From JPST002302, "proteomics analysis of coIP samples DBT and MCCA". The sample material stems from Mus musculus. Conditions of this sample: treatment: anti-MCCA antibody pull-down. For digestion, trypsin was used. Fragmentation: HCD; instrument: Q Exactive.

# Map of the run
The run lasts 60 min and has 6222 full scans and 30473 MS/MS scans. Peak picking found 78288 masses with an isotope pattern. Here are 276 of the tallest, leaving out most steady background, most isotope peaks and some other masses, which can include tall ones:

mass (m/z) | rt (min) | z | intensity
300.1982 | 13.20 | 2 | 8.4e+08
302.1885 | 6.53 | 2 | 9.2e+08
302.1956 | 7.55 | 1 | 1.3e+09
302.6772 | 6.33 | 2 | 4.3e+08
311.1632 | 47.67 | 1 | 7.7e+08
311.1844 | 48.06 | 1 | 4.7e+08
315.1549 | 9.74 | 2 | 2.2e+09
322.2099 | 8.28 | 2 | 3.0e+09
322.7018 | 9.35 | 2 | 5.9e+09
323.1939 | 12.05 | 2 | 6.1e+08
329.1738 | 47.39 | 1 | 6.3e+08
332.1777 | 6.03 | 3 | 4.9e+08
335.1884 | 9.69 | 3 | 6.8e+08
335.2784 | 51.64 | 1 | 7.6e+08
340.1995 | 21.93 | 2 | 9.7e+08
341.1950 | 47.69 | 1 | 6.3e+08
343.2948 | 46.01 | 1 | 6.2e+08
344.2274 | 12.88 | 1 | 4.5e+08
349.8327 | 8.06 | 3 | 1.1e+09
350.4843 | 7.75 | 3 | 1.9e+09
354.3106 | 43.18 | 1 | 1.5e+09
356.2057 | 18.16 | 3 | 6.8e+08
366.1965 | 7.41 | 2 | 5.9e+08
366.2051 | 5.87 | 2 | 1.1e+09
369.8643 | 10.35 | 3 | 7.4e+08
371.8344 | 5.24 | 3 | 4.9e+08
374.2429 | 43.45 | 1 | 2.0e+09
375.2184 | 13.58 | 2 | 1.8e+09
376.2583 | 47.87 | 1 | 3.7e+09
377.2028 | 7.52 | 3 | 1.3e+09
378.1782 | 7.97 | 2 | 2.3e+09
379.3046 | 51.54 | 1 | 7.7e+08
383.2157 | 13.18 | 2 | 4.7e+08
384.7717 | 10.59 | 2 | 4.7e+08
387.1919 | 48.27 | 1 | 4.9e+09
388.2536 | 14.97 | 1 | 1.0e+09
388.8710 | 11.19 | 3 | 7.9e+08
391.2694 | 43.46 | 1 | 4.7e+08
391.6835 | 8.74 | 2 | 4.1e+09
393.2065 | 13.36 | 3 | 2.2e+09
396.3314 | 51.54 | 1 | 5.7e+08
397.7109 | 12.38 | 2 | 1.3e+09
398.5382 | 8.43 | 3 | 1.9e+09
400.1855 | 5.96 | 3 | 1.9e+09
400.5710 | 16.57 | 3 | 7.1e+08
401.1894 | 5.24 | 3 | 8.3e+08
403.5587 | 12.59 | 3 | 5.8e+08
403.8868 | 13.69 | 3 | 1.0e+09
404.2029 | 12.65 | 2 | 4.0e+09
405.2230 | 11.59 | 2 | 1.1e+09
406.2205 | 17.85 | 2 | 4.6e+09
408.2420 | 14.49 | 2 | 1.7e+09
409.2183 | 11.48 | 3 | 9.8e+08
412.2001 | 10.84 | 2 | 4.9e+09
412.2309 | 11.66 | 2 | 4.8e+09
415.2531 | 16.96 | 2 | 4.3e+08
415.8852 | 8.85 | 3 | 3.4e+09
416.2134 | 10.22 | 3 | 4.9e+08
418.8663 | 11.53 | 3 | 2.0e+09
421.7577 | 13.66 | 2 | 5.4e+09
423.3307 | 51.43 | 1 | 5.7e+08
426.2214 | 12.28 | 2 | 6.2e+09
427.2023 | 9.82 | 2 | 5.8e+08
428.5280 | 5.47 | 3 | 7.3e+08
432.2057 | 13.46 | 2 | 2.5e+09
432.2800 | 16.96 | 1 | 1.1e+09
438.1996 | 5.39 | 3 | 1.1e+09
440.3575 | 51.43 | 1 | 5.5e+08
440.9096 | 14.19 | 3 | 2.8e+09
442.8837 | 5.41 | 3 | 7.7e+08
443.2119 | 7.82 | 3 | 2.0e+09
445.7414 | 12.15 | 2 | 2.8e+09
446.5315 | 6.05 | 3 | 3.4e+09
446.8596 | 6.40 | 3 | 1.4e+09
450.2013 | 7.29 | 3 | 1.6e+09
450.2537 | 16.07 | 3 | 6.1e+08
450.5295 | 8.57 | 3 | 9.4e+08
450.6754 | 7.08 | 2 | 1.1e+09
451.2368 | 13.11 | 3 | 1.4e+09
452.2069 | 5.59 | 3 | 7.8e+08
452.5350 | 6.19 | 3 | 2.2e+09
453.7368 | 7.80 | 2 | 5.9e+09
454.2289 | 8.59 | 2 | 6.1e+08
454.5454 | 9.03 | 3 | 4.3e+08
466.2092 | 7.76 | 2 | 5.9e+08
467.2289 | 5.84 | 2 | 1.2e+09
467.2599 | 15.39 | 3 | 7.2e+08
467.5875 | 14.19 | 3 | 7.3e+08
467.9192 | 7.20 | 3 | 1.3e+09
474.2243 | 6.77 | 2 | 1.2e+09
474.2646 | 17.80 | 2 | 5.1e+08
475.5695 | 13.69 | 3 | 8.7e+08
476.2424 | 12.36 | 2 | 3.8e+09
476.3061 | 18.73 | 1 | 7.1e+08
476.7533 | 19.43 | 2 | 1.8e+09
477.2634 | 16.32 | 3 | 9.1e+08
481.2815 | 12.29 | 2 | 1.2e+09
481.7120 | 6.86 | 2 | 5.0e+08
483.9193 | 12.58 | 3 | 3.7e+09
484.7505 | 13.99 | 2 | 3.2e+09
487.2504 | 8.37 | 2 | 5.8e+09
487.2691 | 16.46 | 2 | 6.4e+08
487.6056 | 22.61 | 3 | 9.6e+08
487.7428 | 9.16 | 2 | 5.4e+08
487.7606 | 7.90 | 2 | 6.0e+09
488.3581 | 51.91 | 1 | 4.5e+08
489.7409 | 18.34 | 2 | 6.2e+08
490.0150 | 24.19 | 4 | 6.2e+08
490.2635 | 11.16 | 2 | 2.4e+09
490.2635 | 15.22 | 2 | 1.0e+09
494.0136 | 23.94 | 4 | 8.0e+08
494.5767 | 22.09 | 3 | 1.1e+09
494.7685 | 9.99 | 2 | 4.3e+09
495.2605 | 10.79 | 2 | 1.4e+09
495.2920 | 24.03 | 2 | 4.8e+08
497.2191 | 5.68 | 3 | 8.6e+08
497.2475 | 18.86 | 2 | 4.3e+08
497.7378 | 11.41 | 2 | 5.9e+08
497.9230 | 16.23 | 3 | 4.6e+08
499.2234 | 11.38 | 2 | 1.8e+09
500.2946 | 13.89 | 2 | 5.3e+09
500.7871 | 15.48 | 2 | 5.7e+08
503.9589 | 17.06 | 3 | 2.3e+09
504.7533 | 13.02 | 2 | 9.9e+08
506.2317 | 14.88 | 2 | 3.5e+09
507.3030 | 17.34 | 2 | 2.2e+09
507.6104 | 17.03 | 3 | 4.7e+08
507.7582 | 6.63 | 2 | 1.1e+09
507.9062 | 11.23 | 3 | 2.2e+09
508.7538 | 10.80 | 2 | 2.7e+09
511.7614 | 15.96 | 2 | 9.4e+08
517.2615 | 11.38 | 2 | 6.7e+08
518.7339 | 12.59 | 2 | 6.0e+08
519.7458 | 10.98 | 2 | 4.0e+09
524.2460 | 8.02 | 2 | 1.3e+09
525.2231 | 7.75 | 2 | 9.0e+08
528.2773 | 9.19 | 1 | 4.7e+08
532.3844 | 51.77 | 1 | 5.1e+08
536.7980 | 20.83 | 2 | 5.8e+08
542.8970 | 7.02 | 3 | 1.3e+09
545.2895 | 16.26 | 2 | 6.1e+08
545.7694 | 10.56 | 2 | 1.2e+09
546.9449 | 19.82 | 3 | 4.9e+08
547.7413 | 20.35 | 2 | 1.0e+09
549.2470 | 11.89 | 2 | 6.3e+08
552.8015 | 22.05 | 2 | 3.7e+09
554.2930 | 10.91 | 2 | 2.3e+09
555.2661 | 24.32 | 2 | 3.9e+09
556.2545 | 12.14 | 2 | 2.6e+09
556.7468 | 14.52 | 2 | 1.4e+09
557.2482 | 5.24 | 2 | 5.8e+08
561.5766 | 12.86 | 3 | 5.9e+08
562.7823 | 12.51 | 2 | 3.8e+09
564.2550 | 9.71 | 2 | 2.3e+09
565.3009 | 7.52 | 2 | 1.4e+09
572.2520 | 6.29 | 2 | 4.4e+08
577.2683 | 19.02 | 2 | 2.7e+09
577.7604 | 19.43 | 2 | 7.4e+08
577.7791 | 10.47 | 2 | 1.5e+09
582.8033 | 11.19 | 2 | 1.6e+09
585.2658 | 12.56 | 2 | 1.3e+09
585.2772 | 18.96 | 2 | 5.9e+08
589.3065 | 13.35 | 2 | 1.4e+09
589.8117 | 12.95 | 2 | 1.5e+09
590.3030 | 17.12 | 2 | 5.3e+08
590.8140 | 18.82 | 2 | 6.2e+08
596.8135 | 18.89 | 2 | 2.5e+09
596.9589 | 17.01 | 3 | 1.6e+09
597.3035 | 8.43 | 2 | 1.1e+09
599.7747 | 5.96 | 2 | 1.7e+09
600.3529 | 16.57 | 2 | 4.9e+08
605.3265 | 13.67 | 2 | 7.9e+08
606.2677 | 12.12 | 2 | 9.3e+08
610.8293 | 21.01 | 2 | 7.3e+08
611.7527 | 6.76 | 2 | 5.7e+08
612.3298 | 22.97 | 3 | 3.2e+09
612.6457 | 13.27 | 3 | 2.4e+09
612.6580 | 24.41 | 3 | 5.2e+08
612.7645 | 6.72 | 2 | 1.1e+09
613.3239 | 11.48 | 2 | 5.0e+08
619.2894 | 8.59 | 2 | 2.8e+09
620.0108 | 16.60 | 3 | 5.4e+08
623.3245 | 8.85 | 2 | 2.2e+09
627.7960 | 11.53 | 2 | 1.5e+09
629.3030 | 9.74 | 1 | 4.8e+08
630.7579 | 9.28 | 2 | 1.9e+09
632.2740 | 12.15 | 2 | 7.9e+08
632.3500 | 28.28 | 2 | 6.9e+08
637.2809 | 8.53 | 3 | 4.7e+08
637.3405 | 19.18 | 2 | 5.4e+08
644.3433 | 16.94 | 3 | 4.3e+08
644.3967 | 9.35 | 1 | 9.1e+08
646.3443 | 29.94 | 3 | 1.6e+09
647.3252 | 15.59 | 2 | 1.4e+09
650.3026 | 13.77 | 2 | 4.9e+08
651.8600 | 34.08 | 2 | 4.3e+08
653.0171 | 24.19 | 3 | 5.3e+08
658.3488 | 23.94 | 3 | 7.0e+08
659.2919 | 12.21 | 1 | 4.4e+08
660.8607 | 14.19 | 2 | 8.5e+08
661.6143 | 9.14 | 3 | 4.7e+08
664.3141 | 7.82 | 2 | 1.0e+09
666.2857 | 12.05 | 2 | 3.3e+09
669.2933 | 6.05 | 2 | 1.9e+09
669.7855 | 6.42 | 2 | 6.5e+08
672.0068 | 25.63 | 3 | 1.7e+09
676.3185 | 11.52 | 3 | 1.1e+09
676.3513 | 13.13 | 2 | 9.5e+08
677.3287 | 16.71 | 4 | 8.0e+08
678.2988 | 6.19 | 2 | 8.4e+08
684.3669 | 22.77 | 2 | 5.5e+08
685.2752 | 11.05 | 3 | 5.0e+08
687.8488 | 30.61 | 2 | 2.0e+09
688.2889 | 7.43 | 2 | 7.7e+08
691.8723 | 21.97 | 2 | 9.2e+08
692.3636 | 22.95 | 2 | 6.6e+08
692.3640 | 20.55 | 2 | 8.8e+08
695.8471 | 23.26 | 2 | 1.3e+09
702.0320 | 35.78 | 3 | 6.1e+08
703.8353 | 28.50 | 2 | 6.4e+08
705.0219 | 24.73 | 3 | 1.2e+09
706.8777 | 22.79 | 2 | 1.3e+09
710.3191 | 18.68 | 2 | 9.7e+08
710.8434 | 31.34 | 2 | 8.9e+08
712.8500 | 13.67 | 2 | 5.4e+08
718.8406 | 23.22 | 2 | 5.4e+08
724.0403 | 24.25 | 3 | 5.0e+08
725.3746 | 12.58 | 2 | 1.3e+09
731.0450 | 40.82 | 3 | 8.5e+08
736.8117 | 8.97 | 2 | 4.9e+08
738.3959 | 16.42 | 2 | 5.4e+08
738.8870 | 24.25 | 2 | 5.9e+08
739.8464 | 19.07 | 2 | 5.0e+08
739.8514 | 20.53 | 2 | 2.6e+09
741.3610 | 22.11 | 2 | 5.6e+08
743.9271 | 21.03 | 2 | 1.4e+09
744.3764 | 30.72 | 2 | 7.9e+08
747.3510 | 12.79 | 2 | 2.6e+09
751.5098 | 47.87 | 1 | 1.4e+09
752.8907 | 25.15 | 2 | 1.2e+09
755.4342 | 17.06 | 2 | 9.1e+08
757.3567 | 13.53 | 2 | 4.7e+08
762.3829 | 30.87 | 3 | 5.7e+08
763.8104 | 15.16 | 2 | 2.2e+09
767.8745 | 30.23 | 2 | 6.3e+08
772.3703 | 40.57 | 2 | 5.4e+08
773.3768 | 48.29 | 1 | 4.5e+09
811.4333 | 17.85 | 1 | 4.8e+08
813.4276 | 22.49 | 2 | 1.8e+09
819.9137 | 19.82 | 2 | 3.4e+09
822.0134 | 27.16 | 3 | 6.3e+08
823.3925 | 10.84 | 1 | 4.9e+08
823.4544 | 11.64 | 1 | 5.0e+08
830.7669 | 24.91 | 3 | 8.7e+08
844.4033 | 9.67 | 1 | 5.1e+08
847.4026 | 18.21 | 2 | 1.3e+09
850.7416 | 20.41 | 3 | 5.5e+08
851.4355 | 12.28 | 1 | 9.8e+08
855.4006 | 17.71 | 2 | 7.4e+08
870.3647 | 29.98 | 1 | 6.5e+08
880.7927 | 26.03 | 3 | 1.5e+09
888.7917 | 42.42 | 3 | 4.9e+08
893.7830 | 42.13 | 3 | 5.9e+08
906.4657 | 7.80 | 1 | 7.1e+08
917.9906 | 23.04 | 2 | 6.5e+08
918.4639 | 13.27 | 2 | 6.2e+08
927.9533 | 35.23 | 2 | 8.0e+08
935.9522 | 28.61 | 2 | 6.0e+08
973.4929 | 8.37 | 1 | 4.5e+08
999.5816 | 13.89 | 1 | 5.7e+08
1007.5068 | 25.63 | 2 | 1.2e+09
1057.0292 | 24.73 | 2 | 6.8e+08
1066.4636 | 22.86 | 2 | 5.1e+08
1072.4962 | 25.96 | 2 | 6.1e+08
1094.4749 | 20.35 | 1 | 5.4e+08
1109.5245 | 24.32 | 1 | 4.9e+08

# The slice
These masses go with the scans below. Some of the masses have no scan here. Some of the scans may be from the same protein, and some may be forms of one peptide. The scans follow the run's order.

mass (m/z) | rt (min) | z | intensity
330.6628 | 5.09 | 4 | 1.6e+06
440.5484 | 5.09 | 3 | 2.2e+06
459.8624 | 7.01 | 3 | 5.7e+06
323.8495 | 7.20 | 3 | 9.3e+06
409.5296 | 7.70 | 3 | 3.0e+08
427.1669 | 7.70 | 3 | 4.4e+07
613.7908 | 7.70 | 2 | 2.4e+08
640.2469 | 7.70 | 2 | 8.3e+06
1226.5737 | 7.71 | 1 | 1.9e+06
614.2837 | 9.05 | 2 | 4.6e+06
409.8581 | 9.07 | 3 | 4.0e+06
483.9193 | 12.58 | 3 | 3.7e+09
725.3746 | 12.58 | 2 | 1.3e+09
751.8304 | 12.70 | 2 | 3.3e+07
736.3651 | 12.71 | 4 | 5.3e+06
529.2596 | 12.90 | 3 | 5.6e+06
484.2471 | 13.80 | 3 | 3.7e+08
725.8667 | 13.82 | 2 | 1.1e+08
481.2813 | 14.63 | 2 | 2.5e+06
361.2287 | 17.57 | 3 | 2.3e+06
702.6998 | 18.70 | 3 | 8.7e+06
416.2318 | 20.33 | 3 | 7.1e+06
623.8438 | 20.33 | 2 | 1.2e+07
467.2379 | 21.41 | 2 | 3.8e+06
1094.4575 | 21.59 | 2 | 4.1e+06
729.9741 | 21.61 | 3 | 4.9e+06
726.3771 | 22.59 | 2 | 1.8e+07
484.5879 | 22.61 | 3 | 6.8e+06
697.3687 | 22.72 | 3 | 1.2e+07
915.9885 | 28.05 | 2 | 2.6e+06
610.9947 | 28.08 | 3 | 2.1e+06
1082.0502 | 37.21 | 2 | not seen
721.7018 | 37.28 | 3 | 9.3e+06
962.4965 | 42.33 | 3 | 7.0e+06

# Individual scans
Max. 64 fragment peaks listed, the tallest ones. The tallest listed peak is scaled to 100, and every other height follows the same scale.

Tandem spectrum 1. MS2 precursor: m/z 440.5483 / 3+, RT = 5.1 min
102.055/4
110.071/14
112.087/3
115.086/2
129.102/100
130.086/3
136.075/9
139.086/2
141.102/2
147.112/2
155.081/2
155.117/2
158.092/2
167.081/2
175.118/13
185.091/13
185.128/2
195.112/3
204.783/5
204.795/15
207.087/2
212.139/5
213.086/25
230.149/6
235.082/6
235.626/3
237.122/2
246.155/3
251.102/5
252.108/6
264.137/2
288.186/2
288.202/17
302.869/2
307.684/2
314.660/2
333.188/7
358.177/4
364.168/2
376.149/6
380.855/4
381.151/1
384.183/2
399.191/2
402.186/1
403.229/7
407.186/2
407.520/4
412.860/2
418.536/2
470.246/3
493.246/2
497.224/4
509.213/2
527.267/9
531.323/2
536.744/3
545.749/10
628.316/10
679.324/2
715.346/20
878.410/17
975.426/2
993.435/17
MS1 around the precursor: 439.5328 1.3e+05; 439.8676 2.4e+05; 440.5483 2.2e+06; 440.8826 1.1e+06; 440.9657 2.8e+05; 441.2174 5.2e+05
Peptide: TKPDYSTGHSAR
P(correct): 0.99
Source protein: Ryanodine receptor 2 (Ryr2, E9Q401)
Assigned peaks:
  110.071 H immonium
  112.087 R-17 immonium
  136.075 Y immonium
  158.092 y1-17
  175.118 y1
  212.139 b2-18
  230.149 b2
  235.626 y4^2+
  246.155 y2
  264.137 y5^2+
  314.660 y6^2+
  333.188 y3
  358.177 y7^2+
  364.168 y10^3+
  376.149 PDY internal
  470.246 y4
  497.224 y9^2+
  527.267 y5
  536.744 y10-18^2+
  545.749 y10^2+
  628.316 y6
  715.346 y7
  878.410 y8
  975.426 y9-18
  993.435 y9

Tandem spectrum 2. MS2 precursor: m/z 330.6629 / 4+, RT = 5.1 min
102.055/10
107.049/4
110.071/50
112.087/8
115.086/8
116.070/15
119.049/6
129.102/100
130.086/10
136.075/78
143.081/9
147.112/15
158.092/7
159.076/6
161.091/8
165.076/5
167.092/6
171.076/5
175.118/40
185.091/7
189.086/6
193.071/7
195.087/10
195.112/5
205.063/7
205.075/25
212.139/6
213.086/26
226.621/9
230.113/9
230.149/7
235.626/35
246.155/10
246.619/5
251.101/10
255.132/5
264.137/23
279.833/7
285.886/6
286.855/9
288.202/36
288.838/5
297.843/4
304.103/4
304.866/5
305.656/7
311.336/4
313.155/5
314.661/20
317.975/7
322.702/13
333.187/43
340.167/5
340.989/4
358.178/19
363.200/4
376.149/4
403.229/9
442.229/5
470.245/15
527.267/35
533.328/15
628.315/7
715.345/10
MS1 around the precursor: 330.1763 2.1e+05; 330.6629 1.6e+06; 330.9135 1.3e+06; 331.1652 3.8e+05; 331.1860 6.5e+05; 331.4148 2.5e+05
The same neutral mass as scan 1, at another charge and at about the same time. Recurring here: that scan's y4, y4^2+, y5, y5^2+, y6, y6^2+, y7 and y7^2+.
Peptide: TKPDYSTGHSAR
P(correct): 0.98
Source protein: Ryanodine receptor 2 (Ryr2, E9Q401)
Assigned peaks:
  110.071 H immonium
  112.087 R-17 immonium
  136.075 Y immonium
  158.092 y1-17
  159.076 TG internal
  161.091 ST-28 internal
  167.092 GH-28 internal
  171.076 ST-18 internal
  175.118 y1
  185.091 PD-28 internal
  189.086 ST internal
  195.087 GH internal
  212.139 b2-18
  213.086 PD internal
  226.621 y4-18^2+
  230.149 b2
  235.626 y4^2+
  246.155 y2
  251.101 YS internal
  255.132 y5-18^2+
  264.137 y5^2+
  305.656 y6-18^2+
  314.661 y6^2+
  333.187 y3
  358.178 y7^2+
  376.149 PDY internal
  442.229 b4
  470.245 y4
  527.267 y5
  628.315 y6
  715.345 y7

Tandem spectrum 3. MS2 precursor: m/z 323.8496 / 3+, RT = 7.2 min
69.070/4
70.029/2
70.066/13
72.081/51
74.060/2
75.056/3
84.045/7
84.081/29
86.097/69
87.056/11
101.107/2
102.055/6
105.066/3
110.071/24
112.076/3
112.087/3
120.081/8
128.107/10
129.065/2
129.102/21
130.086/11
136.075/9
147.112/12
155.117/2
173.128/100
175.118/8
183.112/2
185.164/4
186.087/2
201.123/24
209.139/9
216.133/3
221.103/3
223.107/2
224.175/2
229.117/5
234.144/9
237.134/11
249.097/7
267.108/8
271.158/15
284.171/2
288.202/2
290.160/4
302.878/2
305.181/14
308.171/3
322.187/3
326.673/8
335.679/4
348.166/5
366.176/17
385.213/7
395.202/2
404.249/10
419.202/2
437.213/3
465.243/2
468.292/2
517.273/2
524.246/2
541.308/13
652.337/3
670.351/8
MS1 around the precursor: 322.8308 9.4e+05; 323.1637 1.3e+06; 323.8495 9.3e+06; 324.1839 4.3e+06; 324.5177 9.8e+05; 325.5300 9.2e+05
Peptide: not identified

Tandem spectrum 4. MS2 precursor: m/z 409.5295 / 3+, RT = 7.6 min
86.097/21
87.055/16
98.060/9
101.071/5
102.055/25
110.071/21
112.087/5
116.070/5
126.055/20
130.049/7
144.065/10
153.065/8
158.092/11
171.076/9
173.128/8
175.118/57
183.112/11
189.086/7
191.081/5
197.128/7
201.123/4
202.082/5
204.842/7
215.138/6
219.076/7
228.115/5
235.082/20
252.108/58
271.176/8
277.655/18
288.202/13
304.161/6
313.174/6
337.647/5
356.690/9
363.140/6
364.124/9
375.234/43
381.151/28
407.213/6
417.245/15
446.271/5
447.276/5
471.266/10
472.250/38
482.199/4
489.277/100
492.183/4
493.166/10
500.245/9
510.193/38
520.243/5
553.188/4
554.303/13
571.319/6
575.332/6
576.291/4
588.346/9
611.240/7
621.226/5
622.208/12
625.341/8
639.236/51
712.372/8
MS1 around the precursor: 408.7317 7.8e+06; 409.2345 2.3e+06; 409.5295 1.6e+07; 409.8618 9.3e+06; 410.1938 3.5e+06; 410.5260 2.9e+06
Peptide: NHEEEVNSLR
P(correct): 0.99
Assigned peaks:
  86.097 L/I immonium
  87.055 a1
  102.055 E immonium
  110.071 H immonium
  112.087 R-17 immonium
  158.092 y1-17
  173.128 SL-28 internal
  175.118 y1
  183.112 SL-18 internal
  191.081 b3^2+
  201.123 SL internal
  202.082 NS internal
  235.082 b2-17
  252.108 b2
  271.176 y2-17
  288.202 y2
  363.140 b3-18
  364.124 b3-17
  375.234 y3
  381.151 b3
  471.266 y4-18
  472.250 y4-17
  482.199 a4
  489.277 y4
  492.183 b4-18
  493.166 b4-17
  510.193 b4
  571.319 y5-17
  588.346 y5
  611.240 a5
  621.226 b5-18
  622.208 b5-17
  639.236 b5

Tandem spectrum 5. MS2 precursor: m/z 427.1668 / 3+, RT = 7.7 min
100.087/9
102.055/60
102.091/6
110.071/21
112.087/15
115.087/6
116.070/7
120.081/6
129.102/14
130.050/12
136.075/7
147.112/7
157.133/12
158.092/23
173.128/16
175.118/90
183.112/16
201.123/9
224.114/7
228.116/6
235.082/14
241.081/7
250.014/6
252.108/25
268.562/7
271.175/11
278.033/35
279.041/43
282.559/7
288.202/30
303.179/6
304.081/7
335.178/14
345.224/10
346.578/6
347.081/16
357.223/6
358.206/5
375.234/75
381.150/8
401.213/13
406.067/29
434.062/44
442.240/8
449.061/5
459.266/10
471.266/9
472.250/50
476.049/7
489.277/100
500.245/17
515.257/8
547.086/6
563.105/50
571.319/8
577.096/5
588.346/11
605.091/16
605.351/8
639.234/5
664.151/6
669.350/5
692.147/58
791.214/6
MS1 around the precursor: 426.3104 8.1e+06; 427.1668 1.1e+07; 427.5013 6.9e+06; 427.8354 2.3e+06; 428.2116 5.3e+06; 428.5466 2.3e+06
Relative to scan 4, the neutral mass is about 52.91 Da heavier. The peaks in common include scan 4's b2, y1, y2, y3, y4 and y5. Shifted by that mass: that scan's b3 to 434.062, b4 to 563.105, b5 to 692.147.
Peptide: NHEEEVNSLR, carrying an iron(III) ion in place of three protons (+52.911 Da) at an undetermined site
P(correct): 0.90
Assigned peaks:
  102.055 E immonium
  110.071 H immonium
  112.087 R-17 immonium
  158.092 y1-17
  173.128 SL-28 internal
  175.118 y1
  183.112 SL-18 internal
  201.123 SL internal
  224.114 a2
  235.082 b2-17
  252.108 b2
  271.175 y2-17
  288.202 y2
  346.578 b5^2+
  357.223 y3-18
  358.206 y3-17
  375.234 y3
  406.067 a3
  434.062 b3
  449.061 HE(fe)E internal
  471.266 y4-18
  472.250 y4-17
  489.277 y4
  563.105 b4
  571.319 y5-17
  588.346 y5
  664.151 a5
  692.147 b5
  791.214 b6

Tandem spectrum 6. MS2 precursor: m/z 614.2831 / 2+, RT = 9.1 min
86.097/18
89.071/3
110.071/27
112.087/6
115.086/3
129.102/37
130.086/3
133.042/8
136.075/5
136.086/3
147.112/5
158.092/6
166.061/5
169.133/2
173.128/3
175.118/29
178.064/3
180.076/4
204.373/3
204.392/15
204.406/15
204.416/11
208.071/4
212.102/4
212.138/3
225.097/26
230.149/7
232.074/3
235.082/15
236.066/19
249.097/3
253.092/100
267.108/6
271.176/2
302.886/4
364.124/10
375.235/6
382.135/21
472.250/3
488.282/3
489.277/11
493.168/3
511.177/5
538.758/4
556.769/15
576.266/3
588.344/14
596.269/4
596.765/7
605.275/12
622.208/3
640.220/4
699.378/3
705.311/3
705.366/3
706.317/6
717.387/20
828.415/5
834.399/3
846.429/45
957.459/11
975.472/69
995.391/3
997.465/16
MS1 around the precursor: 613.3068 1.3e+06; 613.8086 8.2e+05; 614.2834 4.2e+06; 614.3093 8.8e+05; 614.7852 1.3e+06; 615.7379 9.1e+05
Relative to scan 4, the neutral mass is about 0.98 Da heavier. Recurring here: that scan's y1, y3, y4 and y5. Moved by the same mass: scan 4's b2 to 253.092, b3 to 382.135, b4 to 511.177, b5 to 640.220.
Peptide: N(deam)HEEEVNSLR
P(correct): 0.99
Assigned peaks:
  86.097 L/I immonium
  110.071 H immonium
  112.087 R-17 immonium
  158.092 y1-17
  175.118 y1
  225.097 a2
  235.082 b2-18
  236.066 b2-17
  249.097 HE-18 internal
  253.092 b2
  267.108 HE internal
  271.176 y2-17
  364.124 b3-18
  375.235 y3
  382.135 b3
  472.250 y4-17
  489.277 y4
  493.168 b4-18
  511.177 b4
  556.769 y9^2+
  588.344 y5
  605.275 prec-18^2+
  622.208 b5-18
  640.220 b5
  699.378 y6-18
  717.387 y6
  828.415 y7-18
  846.429 y7
  957.459 y8-18
  975.472 y8

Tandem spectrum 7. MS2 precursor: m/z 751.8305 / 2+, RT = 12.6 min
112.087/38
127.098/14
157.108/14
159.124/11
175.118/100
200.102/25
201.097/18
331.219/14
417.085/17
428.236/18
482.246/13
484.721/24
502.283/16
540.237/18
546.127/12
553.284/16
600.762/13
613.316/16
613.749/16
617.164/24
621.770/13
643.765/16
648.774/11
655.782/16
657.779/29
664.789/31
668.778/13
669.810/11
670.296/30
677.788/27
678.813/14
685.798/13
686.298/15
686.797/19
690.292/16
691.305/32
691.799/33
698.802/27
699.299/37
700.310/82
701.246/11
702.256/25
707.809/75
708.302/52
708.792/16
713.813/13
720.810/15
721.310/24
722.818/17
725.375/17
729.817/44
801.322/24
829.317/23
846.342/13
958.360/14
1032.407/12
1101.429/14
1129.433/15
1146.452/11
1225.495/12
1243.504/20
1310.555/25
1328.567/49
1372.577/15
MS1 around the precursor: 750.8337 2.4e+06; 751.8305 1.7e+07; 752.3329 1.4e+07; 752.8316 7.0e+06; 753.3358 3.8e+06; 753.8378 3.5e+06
Peptide: unknown

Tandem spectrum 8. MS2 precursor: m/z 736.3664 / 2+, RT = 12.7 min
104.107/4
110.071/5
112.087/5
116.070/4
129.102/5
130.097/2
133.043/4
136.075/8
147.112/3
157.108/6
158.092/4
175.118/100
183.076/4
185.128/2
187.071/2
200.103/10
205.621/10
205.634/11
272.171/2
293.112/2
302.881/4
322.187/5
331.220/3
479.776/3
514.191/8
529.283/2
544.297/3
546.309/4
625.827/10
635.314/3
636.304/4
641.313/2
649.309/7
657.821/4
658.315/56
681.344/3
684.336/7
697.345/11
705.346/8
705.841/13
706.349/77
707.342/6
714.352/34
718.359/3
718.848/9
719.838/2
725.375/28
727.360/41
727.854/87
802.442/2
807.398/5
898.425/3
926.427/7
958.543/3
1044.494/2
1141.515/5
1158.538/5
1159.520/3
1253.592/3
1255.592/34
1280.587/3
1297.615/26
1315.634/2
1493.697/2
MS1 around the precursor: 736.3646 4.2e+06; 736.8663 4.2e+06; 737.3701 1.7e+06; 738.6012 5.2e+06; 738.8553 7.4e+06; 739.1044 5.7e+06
Peptide: AQYEALVETNRR and a sodium ion in place of a proton (+21.982 Da), position not fixed by the fragments
P(correct): 0.40
Assigned peaks:
  112.087 R-17 immonium
  136.075 Y immonium
  157.108 y1-18
  158.092 y1-17
  175.118 y1
  183.076 b2-17
  185.128 AL internal
  200.103 b2
  331.220 y2
  479.776 y8^2+
  514.191 b4
  529.283 y4-17
  546.309 y4
  649.309 b11^2+
  727.360 prec-18^2+
  727.854 prec-17^2+
  898.425 a8
  926.427 b8
  958.543 y8
  1141.515 b10
  1255.592 y10-17
  1280.587 b11-17
  1297.615 b11

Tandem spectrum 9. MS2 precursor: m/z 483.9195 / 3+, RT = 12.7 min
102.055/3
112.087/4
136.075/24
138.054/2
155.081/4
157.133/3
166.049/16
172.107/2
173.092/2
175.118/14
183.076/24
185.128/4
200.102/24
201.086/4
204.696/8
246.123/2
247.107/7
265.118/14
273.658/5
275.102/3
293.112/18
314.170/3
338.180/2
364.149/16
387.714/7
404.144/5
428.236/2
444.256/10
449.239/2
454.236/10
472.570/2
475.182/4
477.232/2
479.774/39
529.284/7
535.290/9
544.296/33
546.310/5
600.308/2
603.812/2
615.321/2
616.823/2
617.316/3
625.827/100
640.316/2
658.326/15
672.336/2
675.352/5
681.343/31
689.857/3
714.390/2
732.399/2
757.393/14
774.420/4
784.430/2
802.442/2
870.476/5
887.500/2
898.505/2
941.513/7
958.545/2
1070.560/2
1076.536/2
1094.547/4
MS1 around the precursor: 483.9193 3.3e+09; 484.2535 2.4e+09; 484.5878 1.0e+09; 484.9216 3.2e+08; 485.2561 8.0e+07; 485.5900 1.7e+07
Peptide: AQYEALVETNRR
P(correct): 0.99
Assigned peaks:
  102.055 E immonium
  112.087 R-17 immonium
  136.075 Y immonium
  157.133 AL-28 internal
  172.107 a2
  173.092 EA-28 internal
  175.118 y1
  183.076 b2-17
  185.128 AL internal
  200.102 b2
  201.086 EA internal
  265.118 YE-28 internal
  273.658 y4^2+
  275.102 YE-18 internal
  293.112 YE internal
  314.170 EAL internal
  338.180 y5^2+
  364.149 YEA internal
  387.714 y6^2+
  428.236 y3-17
  444.256 y7^2+
  475.182 b4-17
  477.232 YEAL internal
  479.774 y8^2+
  529.284 y4-17
  535.290 y9-18^2+
  544.296 y9^2+
  546.310 y4
  616.823 y10-18^2+
  617.316 y10-17^2+
  625.827 y10^2+
  675.352 y5
  681.343 y11-17^2+
  689.857 y11^2+
  757.393 b7-18
  774.420 y6
  870.476 y7-17
  887.500 y7
  941.513 y8-17
  958.545 y8
  1070.560 y9-17

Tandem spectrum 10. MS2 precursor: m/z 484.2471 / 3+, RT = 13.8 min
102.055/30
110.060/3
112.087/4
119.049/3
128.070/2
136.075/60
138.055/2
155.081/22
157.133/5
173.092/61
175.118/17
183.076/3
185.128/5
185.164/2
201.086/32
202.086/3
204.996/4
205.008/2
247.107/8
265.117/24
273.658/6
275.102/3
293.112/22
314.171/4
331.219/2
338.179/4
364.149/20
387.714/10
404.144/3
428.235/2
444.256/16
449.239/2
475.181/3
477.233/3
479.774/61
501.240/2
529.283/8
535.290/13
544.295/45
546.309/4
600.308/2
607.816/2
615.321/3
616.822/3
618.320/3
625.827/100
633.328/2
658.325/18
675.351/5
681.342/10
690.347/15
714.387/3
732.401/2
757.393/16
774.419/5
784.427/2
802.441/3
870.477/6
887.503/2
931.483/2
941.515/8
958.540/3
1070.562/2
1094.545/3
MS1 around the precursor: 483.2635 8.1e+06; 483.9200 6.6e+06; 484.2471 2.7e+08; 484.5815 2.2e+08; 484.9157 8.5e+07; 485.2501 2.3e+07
Relative to scan 9, this peptide measures about 0.98 Da heavier. The peaks in common include scan 9's y6, y6^2+, y7, y7^2+, y8, y8^2+, y9^2+ and y10^2+. Moved by the same mass, divided by the ion's charge: scan 9's b2 to 201.086, y11^2+ to 690.347.
Peptide: AQ(deam)YEALVETNRR
P(correct): 0.99
Assigned peaks:
  102.055 E immonium
  112.087 R-17 immonium
  136.075 Y immonium
  157.133 AL-28 internal
  173.092 a2
  175.118 y1
  183.076 b2-18
  185.128 AL internal
  201.086 b2
  265.117 Q(deam)Y-28 internal
  273.658 y4^2+
  293.112 Q(deam)Y internal
  314.171 EAL internal
  331.219 y2
  338.179 y5^2+
  364.149 b3
  387.714 y6^2+
  428.235 y3-17
  444.256 y7^2+
  475.181 b4-18
  477.233 YEAL internal
  479.774 y8^2+
  501.240 ETNR internal
  529.283 y4-17
  535.290 y9-18^2+
  544.295 y9^2+
  546.309 y4
  616.822 y10-18^2+
  625.827 y10^2+
  658.325 y5-17
  675.351 y5
  681.342 y11-18^2+
  690.347 y11^2+
  757.393 y6-17
  774.419 y6
  870.477 y7-17
  887.503 y7
  941.515 y8-17
  958.540 y8
  1070.562 y9-17

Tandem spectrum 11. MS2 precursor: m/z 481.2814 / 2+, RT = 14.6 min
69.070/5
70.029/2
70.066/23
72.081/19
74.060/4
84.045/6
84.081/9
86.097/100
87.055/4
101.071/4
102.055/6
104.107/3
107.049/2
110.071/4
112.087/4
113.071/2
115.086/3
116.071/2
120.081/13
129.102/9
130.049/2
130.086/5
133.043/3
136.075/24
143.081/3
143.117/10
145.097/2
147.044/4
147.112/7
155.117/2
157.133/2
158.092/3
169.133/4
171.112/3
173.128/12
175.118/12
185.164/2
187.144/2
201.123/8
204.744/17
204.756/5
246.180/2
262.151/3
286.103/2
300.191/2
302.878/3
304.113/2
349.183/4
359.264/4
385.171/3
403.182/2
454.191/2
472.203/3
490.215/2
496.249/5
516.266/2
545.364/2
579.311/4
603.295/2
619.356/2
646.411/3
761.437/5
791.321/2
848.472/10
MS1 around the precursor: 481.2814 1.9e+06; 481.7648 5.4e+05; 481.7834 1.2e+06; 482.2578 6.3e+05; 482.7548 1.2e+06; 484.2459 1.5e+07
Peptide: SIDSLSVLK
P(correct): 0.98
Source protein: Spermatogenesis associated 13 (Spata13, E9Q3I3)
Assigned peaks:
  72.081 V immonium
  84.081 K-17 immonium
  86.097 L/I immonium
  129.102 y1-18
  130.086 y1-17
  147.112 y1
  173.128 a2
  201.123 b2
  300.191 LSV internal
  359.264 y3
  385.171 b4-18
  403.182 b4
  516.266 b5
  603.295 b6
  646.411 y6
  761.437 y7

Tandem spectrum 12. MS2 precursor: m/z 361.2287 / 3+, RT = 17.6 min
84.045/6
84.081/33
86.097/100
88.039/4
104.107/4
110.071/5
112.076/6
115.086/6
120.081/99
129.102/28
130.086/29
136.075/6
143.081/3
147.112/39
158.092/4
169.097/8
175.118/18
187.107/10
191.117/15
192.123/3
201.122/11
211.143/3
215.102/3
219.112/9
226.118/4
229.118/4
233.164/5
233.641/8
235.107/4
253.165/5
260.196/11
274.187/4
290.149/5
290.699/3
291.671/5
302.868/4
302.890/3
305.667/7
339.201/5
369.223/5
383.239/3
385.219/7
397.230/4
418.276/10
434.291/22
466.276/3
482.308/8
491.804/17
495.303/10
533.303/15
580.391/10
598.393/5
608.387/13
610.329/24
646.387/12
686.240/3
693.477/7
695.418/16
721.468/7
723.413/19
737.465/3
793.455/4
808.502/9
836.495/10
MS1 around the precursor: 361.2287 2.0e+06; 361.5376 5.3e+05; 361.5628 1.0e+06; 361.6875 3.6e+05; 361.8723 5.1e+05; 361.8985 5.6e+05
Peptide: VDIRPQLLK
P(correct): 0.99
Source protein: Heterochromatin protein 1-binding protein 3 (Hp1bp3, Q3TEA8)
Assigned peaks:
  84.045 Q-17 immonium
  84.081 K-17 immonium
  86.097 L/I immonium
  88.039 D immonium
  129.102 y1-18
  130.086 y1-17
  147.112 y1
  187.107 a2
  215.102 b2
  233.641 b4-18^2+
  260.196 y2
  339.201 PQL internal
  385.219 DIR internal
  434.291 y7^2+
  466.276 b4-18
  491.804 y8^2+
  495.303 IRPQ internal
  598.393 y5
  737.465 y6-17

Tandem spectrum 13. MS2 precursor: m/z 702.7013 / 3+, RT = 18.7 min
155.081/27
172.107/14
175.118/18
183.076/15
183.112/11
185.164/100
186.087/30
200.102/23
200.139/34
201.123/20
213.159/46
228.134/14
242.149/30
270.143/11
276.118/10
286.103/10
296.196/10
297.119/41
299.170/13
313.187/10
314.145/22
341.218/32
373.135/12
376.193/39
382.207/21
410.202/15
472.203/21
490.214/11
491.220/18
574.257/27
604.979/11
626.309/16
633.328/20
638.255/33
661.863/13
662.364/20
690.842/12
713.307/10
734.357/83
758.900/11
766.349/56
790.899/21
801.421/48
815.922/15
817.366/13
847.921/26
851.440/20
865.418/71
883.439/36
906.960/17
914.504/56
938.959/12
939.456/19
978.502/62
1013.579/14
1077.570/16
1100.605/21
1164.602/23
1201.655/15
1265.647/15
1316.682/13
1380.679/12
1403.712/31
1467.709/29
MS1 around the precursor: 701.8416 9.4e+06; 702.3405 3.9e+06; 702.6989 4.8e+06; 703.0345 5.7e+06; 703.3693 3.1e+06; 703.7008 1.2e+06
Peptide: VLQANISDTSVIVKM(ox)DNSR
P(correct): 0.99
Assigned peaks:
  172.107 QA-28 internal
  175.118 y1
  183.112 IS-18 internal
  185.164 a2
  186.087 AN internal
  200.102 QA internal
  200.139 NI-28 internal
  201.123 IS internal
  213.159 b2
  228.134 NI internal
  242.149 LQ internal
  299.170 ANI internal
  313.187 LQA internal
  314.145 QAN internal
  341.218 b3
  376.193 y3
  491.220 y4
  574.257 y5-64
  633.328 y11^2+
  638.255 y5
  690.842 y12^2+
  734.357 y13^2+
  758.900 y14-64^2+
  766.349 y6
  790.899 y14^2+
  801.421 y7-64
  815.922 y15-64^2+
  847.921 y15^2+
  851.440 y16-64^2+
  865.418 y7
  883.439 y16^2+
  914.504 y8-64
  938.959 y17-17^2+
  939.456 y17-17^2+ M+1
  978.502 y8
  1077.570 y9
  1100.605 y10-64
  1164.602 y10
  1201.655 y11-64
  1265.647 y11
  1316.682 y12-64
  1380.679 y12
  1403.712 y13-64
  1467.709 y13

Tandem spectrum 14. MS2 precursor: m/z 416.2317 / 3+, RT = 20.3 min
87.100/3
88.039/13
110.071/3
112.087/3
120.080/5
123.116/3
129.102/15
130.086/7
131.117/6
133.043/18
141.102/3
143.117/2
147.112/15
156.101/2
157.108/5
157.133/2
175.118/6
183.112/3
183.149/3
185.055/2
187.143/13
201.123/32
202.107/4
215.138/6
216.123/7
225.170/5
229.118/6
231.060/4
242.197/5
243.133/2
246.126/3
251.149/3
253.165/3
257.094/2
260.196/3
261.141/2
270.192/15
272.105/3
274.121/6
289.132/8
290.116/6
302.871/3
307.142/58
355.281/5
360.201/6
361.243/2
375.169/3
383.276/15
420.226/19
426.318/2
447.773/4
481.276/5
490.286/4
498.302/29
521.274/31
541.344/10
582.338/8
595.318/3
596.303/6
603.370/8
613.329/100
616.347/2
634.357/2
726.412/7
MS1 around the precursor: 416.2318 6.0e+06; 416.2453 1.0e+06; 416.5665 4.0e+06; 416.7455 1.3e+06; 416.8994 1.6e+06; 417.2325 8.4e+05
Peptide: RILDDLTLC(cam)K
P(correct): 0.99
Assigned peaks:
  88.039 D immonium
  112.087 R-17 immonium
  129.102 y1-18
  130.086 y1-17
  133.043 C(cam) immonium
  147.112 y1
  187.143 LT-28 internal
  201.123 LD-28 internal
  202.107 y3-17^2+
  215.138 LT internal
  229.118 LD internal
  231.060 DD internal
  242.197 a2
  246.126 LC(cam)-28 internal
  253.165 b2-17
  261.141 y4^2+
  270.192 b2
  274.121 LC(cam) internal
  289.132 y2-18
  290.116 y2-17
  307.142 y2
  355.281 a3
  375.169 TLC(cam) internal
  383.276 b3
  420.226 y3
  481.276 b4-17
  498.302 b4
  521.274 y4
  595.318 b5-18
  596.303 b5-17
  613.329 b5
  616.347 y5-18
  634.357 y5
  726.412 b6

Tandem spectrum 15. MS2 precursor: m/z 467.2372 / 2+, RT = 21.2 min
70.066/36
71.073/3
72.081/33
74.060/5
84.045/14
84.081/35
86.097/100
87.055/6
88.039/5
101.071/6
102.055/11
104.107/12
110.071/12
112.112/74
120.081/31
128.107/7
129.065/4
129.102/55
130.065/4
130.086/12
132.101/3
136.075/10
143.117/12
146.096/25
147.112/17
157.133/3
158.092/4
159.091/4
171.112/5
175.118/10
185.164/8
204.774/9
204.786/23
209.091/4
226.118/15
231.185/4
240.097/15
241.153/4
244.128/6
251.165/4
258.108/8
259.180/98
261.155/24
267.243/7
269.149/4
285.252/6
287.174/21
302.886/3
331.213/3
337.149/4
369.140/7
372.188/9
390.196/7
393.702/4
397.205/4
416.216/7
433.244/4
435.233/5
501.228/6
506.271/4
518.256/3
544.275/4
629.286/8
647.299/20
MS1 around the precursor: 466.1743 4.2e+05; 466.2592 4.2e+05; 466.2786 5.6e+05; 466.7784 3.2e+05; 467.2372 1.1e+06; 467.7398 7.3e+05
Peptide: (+26)-EIFQNEK
P(correct): 0.15
Close rivals: (+26)-EIFQENK 0.10
These differ by one swap of neighbours.
Source protein: NAD(P) transhydrogenase, mitochondrial (Nnt, Q61941), if the peptide is right
Assigned peaks, taking the likeliest candidate:
  84.045 E-18 immonium
  84.081 K-17 immonium
  86.097 L/I immonium
  87.055 N immonium
  101.071 Q immonium
  102.055 E immonium
  120.081 F immonium
  129.102 y1-18
  130.086 y1-17
  147.112 y1
  241.153 a2
  269.149 b2
  372.188 y3-18
  390.196 y3
  416.216 b3
  501.228 y4-17
  518.256 y4
  544.275 b4

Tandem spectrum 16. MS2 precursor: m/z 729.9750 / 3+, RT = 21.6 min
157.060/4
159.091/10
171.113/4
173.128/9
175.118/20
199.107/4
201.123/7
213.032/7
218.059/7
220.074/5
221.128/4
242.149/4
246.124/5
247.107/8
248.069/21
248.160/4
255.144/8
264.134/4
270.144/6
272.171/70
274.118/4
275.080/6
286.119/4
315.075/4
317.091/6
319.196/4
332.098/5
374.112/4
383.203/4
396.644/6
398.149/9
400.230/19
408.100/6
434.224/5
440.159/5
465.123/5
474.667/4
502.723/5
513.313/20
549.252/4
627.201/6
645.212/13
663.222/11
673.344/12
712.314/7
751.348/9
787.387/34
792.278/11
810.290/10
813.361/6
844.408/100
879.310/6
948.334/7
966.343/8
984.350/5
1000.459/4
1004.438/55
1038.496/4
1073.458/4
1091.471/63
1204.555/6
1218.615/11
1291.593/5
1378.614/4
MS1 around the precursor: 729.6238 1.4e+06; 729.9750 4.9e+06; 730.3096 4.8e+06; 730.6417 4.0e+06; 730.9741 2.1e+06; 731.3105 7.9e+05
Peptide: SC(cam)C(cam)GPTFSSLSC(cam)GGGC(cam)LQPR
P(correct): 0.99
Assigned peaks:
  171.113 PT-28 internal
  173.128 SL-28 internal
  175.118 y1
  199.107 PT internal
  201.123 SL internal
  218.059 C(cam)G internal
  220.074 a2
  242.149 LQ internal
  248.069 b2
  255.144 y2-17
  272.171 y2
  275.080 C(cam)GG internal
  383.203 y3-17
  400.230 y3
  408.100 b3
  465.123 b4
  502.723 y9^2+
  513.313 y4
  645.212 b6-18
  663.222 b6
  673.344 y5
  787.387 y7
  792.278 b7-18
  810.290 b7
  844.408 y8
  879.310 b8-18
  966.343 b9-18
  984.350 b9
  1004.438 y9
  1073.458 y10-18
  1091.471 y10
  1204.555 y11
  1291.593 y12
  1378.614 y13

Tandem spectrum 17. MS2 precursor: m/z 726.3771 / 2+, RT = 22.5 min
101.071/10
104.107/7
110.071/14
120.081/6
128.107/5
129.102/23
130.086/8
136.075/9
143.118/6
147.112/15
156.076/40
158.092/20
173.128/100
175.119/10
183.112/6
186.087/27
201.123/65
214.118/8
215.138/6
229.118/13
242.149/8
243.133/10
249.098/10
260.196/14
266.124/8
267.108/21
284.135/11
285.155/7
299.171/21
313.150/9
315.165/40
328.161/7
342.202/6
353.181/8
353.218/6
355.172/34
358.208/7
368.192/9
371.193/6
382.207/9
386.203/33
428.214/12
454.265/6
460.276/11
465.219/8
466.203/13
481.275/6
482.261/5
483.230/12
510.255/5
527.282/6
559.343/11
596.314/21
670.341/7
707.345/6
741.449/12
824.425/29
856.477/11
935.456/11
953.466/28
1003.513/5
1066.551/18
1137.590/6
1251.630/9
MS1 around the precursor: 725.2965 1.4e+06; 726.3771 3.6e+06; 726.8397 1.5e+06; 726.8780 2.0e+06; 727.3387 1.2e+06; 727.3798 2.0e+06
Peptide: TVNALEVELQAQH
P(correct): 0.99
Assigned peaks:
  101.071 Q immonium
  110.071 H immonium
  156.076 y1
  158.092 NA-28 internal
  173.128 a2
  183.112 b2-18
  186.087 NA internal
  201.123 b2
  214.118 VN internal
  215.138 LE-28 internal
  229.118 EV internal
  242.149 LQ internal
  243.133 LE internal
  266.124 y2-18
  267.108 y2-17
  284.135 y2
  285.155 VNA internal
  299.171 NAL internal
  315.165 b3
  328.161 QAQ internal
  342.202 LEV internal
  353.181 ELQ-18 internal
  355.172 y3
  358.208 a4
  368.192 b4-18
  371.193 ELQ internal
  386.203 b4
  428.214 NALE internal
  465.219 y4-18
  466.203 y4-17
  481.275 b5-18
  482.261 b5-17
  483.230 y4
  596.314 y5
  707.345 y6-18
  824.425 y7
  935.456 y8-18
  953.466 y8
  1066.551 y9
  1137.590 y10
  1251.630 y11

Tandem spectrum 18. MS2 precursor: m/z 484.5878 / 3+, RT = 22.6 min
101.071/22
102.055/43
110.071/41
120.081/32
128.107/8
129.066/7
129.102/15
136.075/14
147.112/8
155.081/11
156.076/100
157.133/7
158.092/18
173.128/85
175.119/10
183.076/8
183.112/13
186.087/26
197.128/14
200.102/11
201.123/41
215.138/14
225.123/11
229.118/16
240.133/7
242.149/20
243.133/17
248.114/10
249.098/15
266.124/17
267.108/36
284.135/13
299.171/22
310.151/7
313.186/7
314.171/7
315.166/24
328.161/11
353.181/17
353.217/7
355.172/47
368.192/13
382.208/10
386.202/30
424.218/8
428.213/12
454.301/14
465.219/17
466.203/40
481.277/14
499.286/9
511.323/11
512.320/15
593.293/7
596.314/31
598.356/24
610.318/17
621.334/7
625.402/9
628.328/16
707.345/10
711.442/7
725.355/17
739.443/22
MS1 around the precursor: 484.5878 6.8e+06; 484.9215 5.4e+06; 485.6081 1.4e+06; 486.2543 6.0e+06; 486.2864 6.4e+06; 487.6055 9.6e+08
The same neutral mass as scan 17, in a different charge state and at about the same time. The peaks in common include that scan's b2, b3, b4, y1, y2, y3 and y5.
Peptide: TVNALEVELQAQH
P(correct): 0.99
Assigned peaks:
  101.071 Q immonium
  102.055 E immonium
  110.071 H immonium
  156.076 y1
  158.092 NA-28 internal
  173.128 a2
  183.112 b2-18
  186.087 NA internal
  200.102 QA internal
  201.123 b2
  215.138 LE-28 internal
  225.123 LE-18 internal
  229.118 EV internal
  242.149 LQ internal
  243.133 LE internal
  266.124 y2-18
  267.108 y2-17
  284.135 y2
  299.171 NAL internal
  313.186 LQA internal
  314.171 ALE internal
  315.166 b3
  328.161 QAQ internal
  355.172 y3
  368.192 b4-18
  386.202 b4
  428.213 NALE internal
  465.219 y4-18
  466.203 y4-17
  481.277 b5-18
  499.286 b5
  596.314 y5
  610.318 b6-18
  628.328 b6
  707.345 y6-18
  725.355 y6

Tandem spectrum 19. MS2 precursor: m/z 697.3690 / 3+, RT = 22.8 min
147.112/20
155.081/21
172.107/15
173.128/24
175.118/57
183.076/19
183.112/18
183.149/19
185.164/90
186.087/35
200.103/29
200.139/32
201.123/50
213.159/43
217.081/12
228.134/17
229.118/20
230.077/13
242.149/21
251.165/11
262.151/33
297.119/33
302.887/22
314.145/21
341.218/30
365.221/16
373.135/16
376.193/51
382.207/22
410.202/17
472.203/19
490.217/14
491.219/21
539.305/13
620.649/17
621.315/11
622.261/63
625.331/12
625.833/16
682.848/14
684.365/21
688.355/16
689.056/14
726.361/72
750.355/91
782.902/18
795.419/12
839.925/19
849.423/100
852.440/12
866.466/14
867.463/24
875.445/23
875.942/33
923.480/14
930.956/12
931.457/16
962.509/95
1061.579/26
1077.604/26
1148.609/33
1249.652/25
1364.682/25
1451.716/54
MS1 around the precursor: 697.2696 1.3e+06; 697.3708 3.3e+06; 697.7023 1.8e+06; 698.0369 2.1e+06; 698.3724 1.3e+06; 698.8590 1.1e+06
Compared with scan 13, this peptide measures about 16.00 Da lighter. Recurring here: scan 13's b2, b3, y1, y3 and y4. Shifted by that mass: that scan's y5 to 622.261, y6 to 750.355, y7 to 849.423, y8 to 962.509, y9 to 1061.579.
Peptide: VLQANISDTSVIVKMDNSR
P(correct): 0.99
Assigned peaks:
  172.107 QA-28 internal
  173.128 IS-28 internal
  175.118 y1
  183.112 IS-18 internal
  185.164 a2
  186.087 AN internal
  200.103 QA internal
  200.139 NI-28 internal
  201.123 IS internal
  213.159 b2
  217.081 DT internal
  228.134 NI internal
  230.077 DN internal
  242.149 LQ internal
  262.151 y2
  314.145 QAN internal
  341.218 b3
  376.193 y3
  491.219 y4
  622.261 y5
  625.331 y11^2+
  625.833 y11^2+ M+1
  682.848 y12^2+
  726.361 y13^2+
  750.355 y6
  782.902 y14^2+
  839.925 y15^2+
  849.423 y7
  875.445 y16^2+
  875.942 y16^2+ M+1
  930.956 y17-17^2+
  931.457 y17-17^2+ M+1
  962.509 y8
  1061.579 y9
  1148.609 y10
  1249.652 y11
  1364.682 y12
  1451.716 y13

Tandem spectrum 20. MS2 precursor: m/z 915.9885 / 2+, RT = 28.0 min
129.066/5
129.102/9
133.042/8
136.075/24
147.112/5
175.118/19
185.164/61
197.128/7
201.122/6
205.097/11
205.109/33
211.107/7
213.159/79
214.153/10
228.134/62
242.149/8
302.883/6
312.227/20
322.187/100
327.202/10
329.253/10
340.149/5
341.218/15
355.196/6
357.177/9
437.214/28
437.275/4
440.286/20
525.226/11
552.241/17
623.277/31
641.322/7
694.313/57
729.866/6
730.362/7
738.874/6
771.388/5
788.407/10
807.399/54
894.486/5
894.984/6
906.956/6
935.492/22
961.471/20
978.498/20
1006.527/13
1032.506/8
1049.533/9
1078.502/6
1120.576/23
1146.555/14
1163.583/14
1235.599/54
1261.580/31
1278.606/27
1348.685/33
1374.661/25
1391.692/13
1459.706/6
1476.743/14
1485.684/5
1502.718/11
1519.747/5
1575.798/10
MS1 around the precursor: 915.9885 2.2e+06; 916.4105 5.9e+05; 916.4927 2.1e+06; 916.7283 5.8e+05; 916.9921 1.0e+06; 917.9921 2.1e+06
Peptide: VILEIDNARLAADDFR
P(correct): 0.95
Assigned peaks:
  175.118 y1
  185.164 a2
  213.159 b2
  322.187 y2
  437.214 y3
  437.275 b4-18
  552.241 y4
  623.277 y5
  694.313 y6
  807.399 y7

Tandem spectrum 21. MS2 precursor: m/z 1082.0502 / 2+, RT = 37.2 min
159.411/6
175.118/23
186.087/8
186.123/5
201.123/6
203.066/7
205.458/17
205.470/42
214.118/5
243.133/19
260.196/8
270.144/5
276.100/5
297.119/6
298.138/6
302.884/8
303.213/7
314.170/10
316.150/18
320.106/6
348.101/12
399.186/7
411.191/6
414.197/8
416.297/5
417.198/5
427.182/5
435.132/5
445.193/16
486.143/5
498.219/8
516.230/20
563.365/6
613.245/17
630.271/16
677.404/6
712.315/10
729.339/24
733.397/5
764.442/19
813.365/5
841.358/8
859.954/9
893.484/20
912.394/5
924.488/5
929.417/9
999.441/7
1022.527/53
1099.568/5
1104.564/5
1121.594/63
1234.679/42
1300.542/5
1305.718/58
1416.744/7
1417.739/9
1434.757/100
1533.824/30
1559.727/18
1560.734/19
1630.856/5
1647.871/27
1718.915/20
Peptide: SDLEANVEALVEESNFLKR
P(correct): 0.99
Assigned peaks:
  175.118 y1
  186.087 AN internal
  186.123 NV-28 internal
  203.066 b2
  214.118 NV internal
  243.133 LE internal
  298.138 b3-18
  303.213 y2
  314.170 LEA internal
  316.150 b3
  414.197 EANV internal
  416.297 y3
  417.198 a4
  427.182 b4-18
  445.193 b4
  498.219 b5-18
  516.230 b5
  563.365 y4
  613.245 b6-17
  630.271 b6
  677.404 y5
  712.315 b7-17
  729.339 b7
  764.442 y6
  841.358 b8-17
  859.954 y15^2+
  893.484 y7
  912.394 b9-17
  924.488 y16^2+
  929.417 b9
  1022.527 y8
  1104.564 y9-17
  1121.594 y9
  1234.679 y10
  1305.718 y11
  1416.744 y12-18
  1417.739 y12-17
  1434.757 y12
  1533.824 y13
  1630.856 y14-17
  1647.871 y14
  1718.915 y15

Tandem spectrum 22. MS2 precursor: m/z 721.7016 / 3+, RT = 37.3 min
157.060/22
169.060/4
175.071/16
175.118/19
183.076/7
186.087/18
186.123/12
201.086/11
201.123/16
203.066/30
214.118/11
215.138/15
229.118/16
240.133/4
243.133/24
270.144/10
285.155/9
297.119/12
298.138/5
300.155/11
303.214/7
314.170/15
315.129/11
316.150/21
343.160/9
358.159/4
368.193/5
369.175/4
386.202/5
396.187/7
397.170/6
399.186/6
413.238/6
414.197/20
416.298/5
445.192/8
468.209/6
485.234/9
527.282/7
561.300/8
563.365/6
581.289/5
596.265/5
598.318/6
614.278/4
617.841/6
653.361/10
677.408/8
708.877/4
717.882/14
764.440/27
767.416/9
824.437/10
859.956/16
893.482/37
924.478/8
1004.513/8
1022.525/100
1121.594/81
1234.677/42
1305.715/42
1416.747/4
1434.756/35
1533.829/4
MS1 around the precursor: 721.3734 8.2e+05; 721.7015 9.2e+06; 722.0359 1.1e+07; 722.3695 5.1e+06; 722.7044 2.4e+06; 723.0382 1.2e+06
The same neutral mass as scan 21, in a different charge state and at about the same time. Shared peaks include scan 21's y8, y9, y10, y11, y12, y13, y15^2+ and y16^2+.
Peptide: SDLEANVEALVEESNFLKR
P(correct): 0.99
Assigned peaks:
  175.071 a2
  175.118 y1
  183.076 EA-18 internal
  186.087 AN internal
  186.123 NV-28 internal
  201.086 EA internal
  201.123 DL-28 internal
  203.066 b2
  214.118 NV internal
  215.138 LE-28 internal
  229.118 DL internal
  243.133 LE internal
  285.155 ANV internal
  297.119 EAN-18 internal
  298.138 b3-18
  300.155 VEA internal
  303.214 y2
  314.170 LEA internal
  315.129 EAN internal
  316.150 b3
  343.160 NVE internal
  358.159 DLE internal
  413.238 VEAL internal
  414.197 EANV internal
  416.298 y3
  445.192 b4
  561.300 y9^2+
  563.365 y4
  617.841 y10^2+
  653.361 y11^2+
  677.408 y5
  708.877 y12-18^2+
  717.882 y12^2+
  764.440 y6
  767.416 y13^2+
  824.437 y14^2+
  859.956 y15^2+
  893.482 y7
  924.478 y16^2+
  1004.513 y8-18
  1022.525 y8
  1121.594 y9
  1234.677 y10
  1305.715 y11
  1416.747 y12-18
  1434.756 y12
  1533.829 y13

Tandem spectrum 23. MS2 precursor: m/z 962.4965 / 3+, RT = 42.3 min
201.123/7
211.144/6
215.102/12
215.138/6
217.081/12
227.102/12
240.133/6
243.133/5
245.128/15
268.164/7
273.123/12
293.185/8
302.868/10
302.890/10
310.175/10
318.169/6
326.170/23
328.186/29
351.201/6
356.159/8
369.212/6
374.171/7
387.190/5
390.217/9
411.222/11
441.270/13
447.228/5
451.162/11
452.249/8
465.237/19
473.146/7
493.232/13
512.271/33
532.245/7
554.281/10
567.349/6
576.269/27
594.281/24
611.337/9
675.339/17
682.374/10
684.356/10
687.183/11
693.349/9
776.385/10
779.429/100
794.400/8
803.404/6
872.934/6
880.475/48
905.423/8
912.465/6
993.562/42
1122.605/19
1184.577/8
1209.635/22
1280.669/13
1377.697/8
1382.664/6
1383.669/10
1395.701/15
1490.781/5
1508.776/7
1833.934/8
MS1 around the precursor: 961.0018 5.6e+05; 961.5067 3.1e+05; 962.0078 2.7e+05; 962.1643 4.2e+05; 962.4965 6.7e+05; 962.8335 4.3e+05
Peptide: RRESEEPTSPQSLC(cam)HLVPPALGHER isolated at M+3
P(correct): 0.60
Source protein: Nesprin-2 (Syne2, Q6ZWQ0), if the peptide is right
Assigned peaks:
  390.217 y7^2+
  512.271 b4-17
  611.337 y5
  682.374 y6
  684.356 y12-18^2+
  779.429 y7

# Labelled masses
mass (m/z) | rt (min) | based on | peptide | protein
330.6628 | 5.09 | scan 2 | TKPDYSTGHSAR | Ryr2
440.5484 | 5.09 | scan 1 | TKPDYSTGHSAR | Ryr2
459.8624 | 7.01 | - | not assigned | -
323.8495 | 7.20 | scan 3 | not assigned | -
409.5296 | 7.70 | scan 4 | NHEEEVNSLR | -
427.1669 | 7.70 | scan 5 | NHEEEVNSLR, carrying an iron(III) ion in place of three protons (+52.911 Da) at an undetermined site | -
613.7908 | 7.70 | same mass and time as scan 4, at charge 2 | NHEEEVNSLR | -
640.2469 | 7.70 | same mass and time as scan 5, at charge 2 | NHEEEVNSLR, carrying an iron(III) ion in place of three protons (+52.911 Da) at an undetermined site | -
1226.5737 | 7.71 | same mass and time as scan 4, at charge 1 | NHEEEVNSLR | -
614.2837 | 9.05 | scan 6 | N(deam)HEEEVNSLR | -
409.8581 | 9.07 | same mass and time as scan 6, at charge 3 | N(deam)HEEEVNSLR | -
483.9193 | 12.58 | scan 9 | AQYEALVETNRR | -
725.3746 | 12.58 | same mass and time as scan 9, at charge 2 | AQYEALVETNRR | -
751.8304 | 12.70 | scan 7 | not assigned | -
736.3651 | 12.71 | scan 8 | AQYEALVETNRR, carrying a sodium ion in place of a proton (+21.982 Da) at an undetermined site (only a guess) | -
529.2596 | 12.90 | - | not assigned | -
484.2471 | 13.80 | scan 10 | AQ(deam)YEALVETNRR | -
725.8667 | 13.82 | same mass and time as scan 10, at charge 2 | AQ(deam)YEALVETNRR | -
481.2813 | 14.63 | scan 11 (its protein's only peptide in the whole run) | SIDSLSVLK | Spata13 (rests on one peptide)
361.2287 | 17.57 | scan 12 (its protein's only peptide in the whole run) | VDIRPQLLK | Hp1bp3 (rests on one peptide)
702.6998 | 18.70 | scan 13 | VLQANISDTSVIVKM(ox)DNSR | -
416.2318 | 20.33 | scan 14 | RILDDLTLC(cam)K | -
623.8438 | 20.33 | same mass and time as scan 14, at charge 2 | RILDDLTLC(cam)K | -
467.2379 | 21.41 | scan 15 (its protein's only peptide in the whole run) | (+26)-EIFQNEK (only a guess) | Nnt, if the peptide is right (rests on one peptide)
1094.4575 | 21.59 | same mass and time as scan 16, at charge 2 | SC(cam)C(cam)GPTFSSLSC(cam)GGGC(cam)LQPR | -
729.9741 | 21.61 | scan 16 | SC(cam)C(cam)GPTFSSLSC(cam)GGGC(cam)LQPR | -
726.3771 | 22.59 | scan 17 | TVNALEVELQAQH | -
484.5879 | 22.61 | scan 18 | TVNALEVELQAQH | -
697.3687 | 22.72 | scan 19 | VLQANISDTSVIVKMDNSR | -
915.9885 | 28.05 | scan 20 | VILEIDNARLAADDFR | -
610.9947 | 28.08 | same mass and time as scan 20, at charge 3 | VILEIDNARLAADDFR | -
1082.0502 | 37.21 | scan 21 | SDLEANVEALVEESNFLKR | -
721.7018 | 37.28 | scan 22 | SDLEANVEALVEESNFLKR | -
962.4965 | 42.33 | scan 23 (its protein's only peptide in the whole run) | RRESEEPTSPQSLC(cam)HLVPPALGHER isolated at M+3 (uncertain) | Syne2, if the peptide is right (rests on one peptide)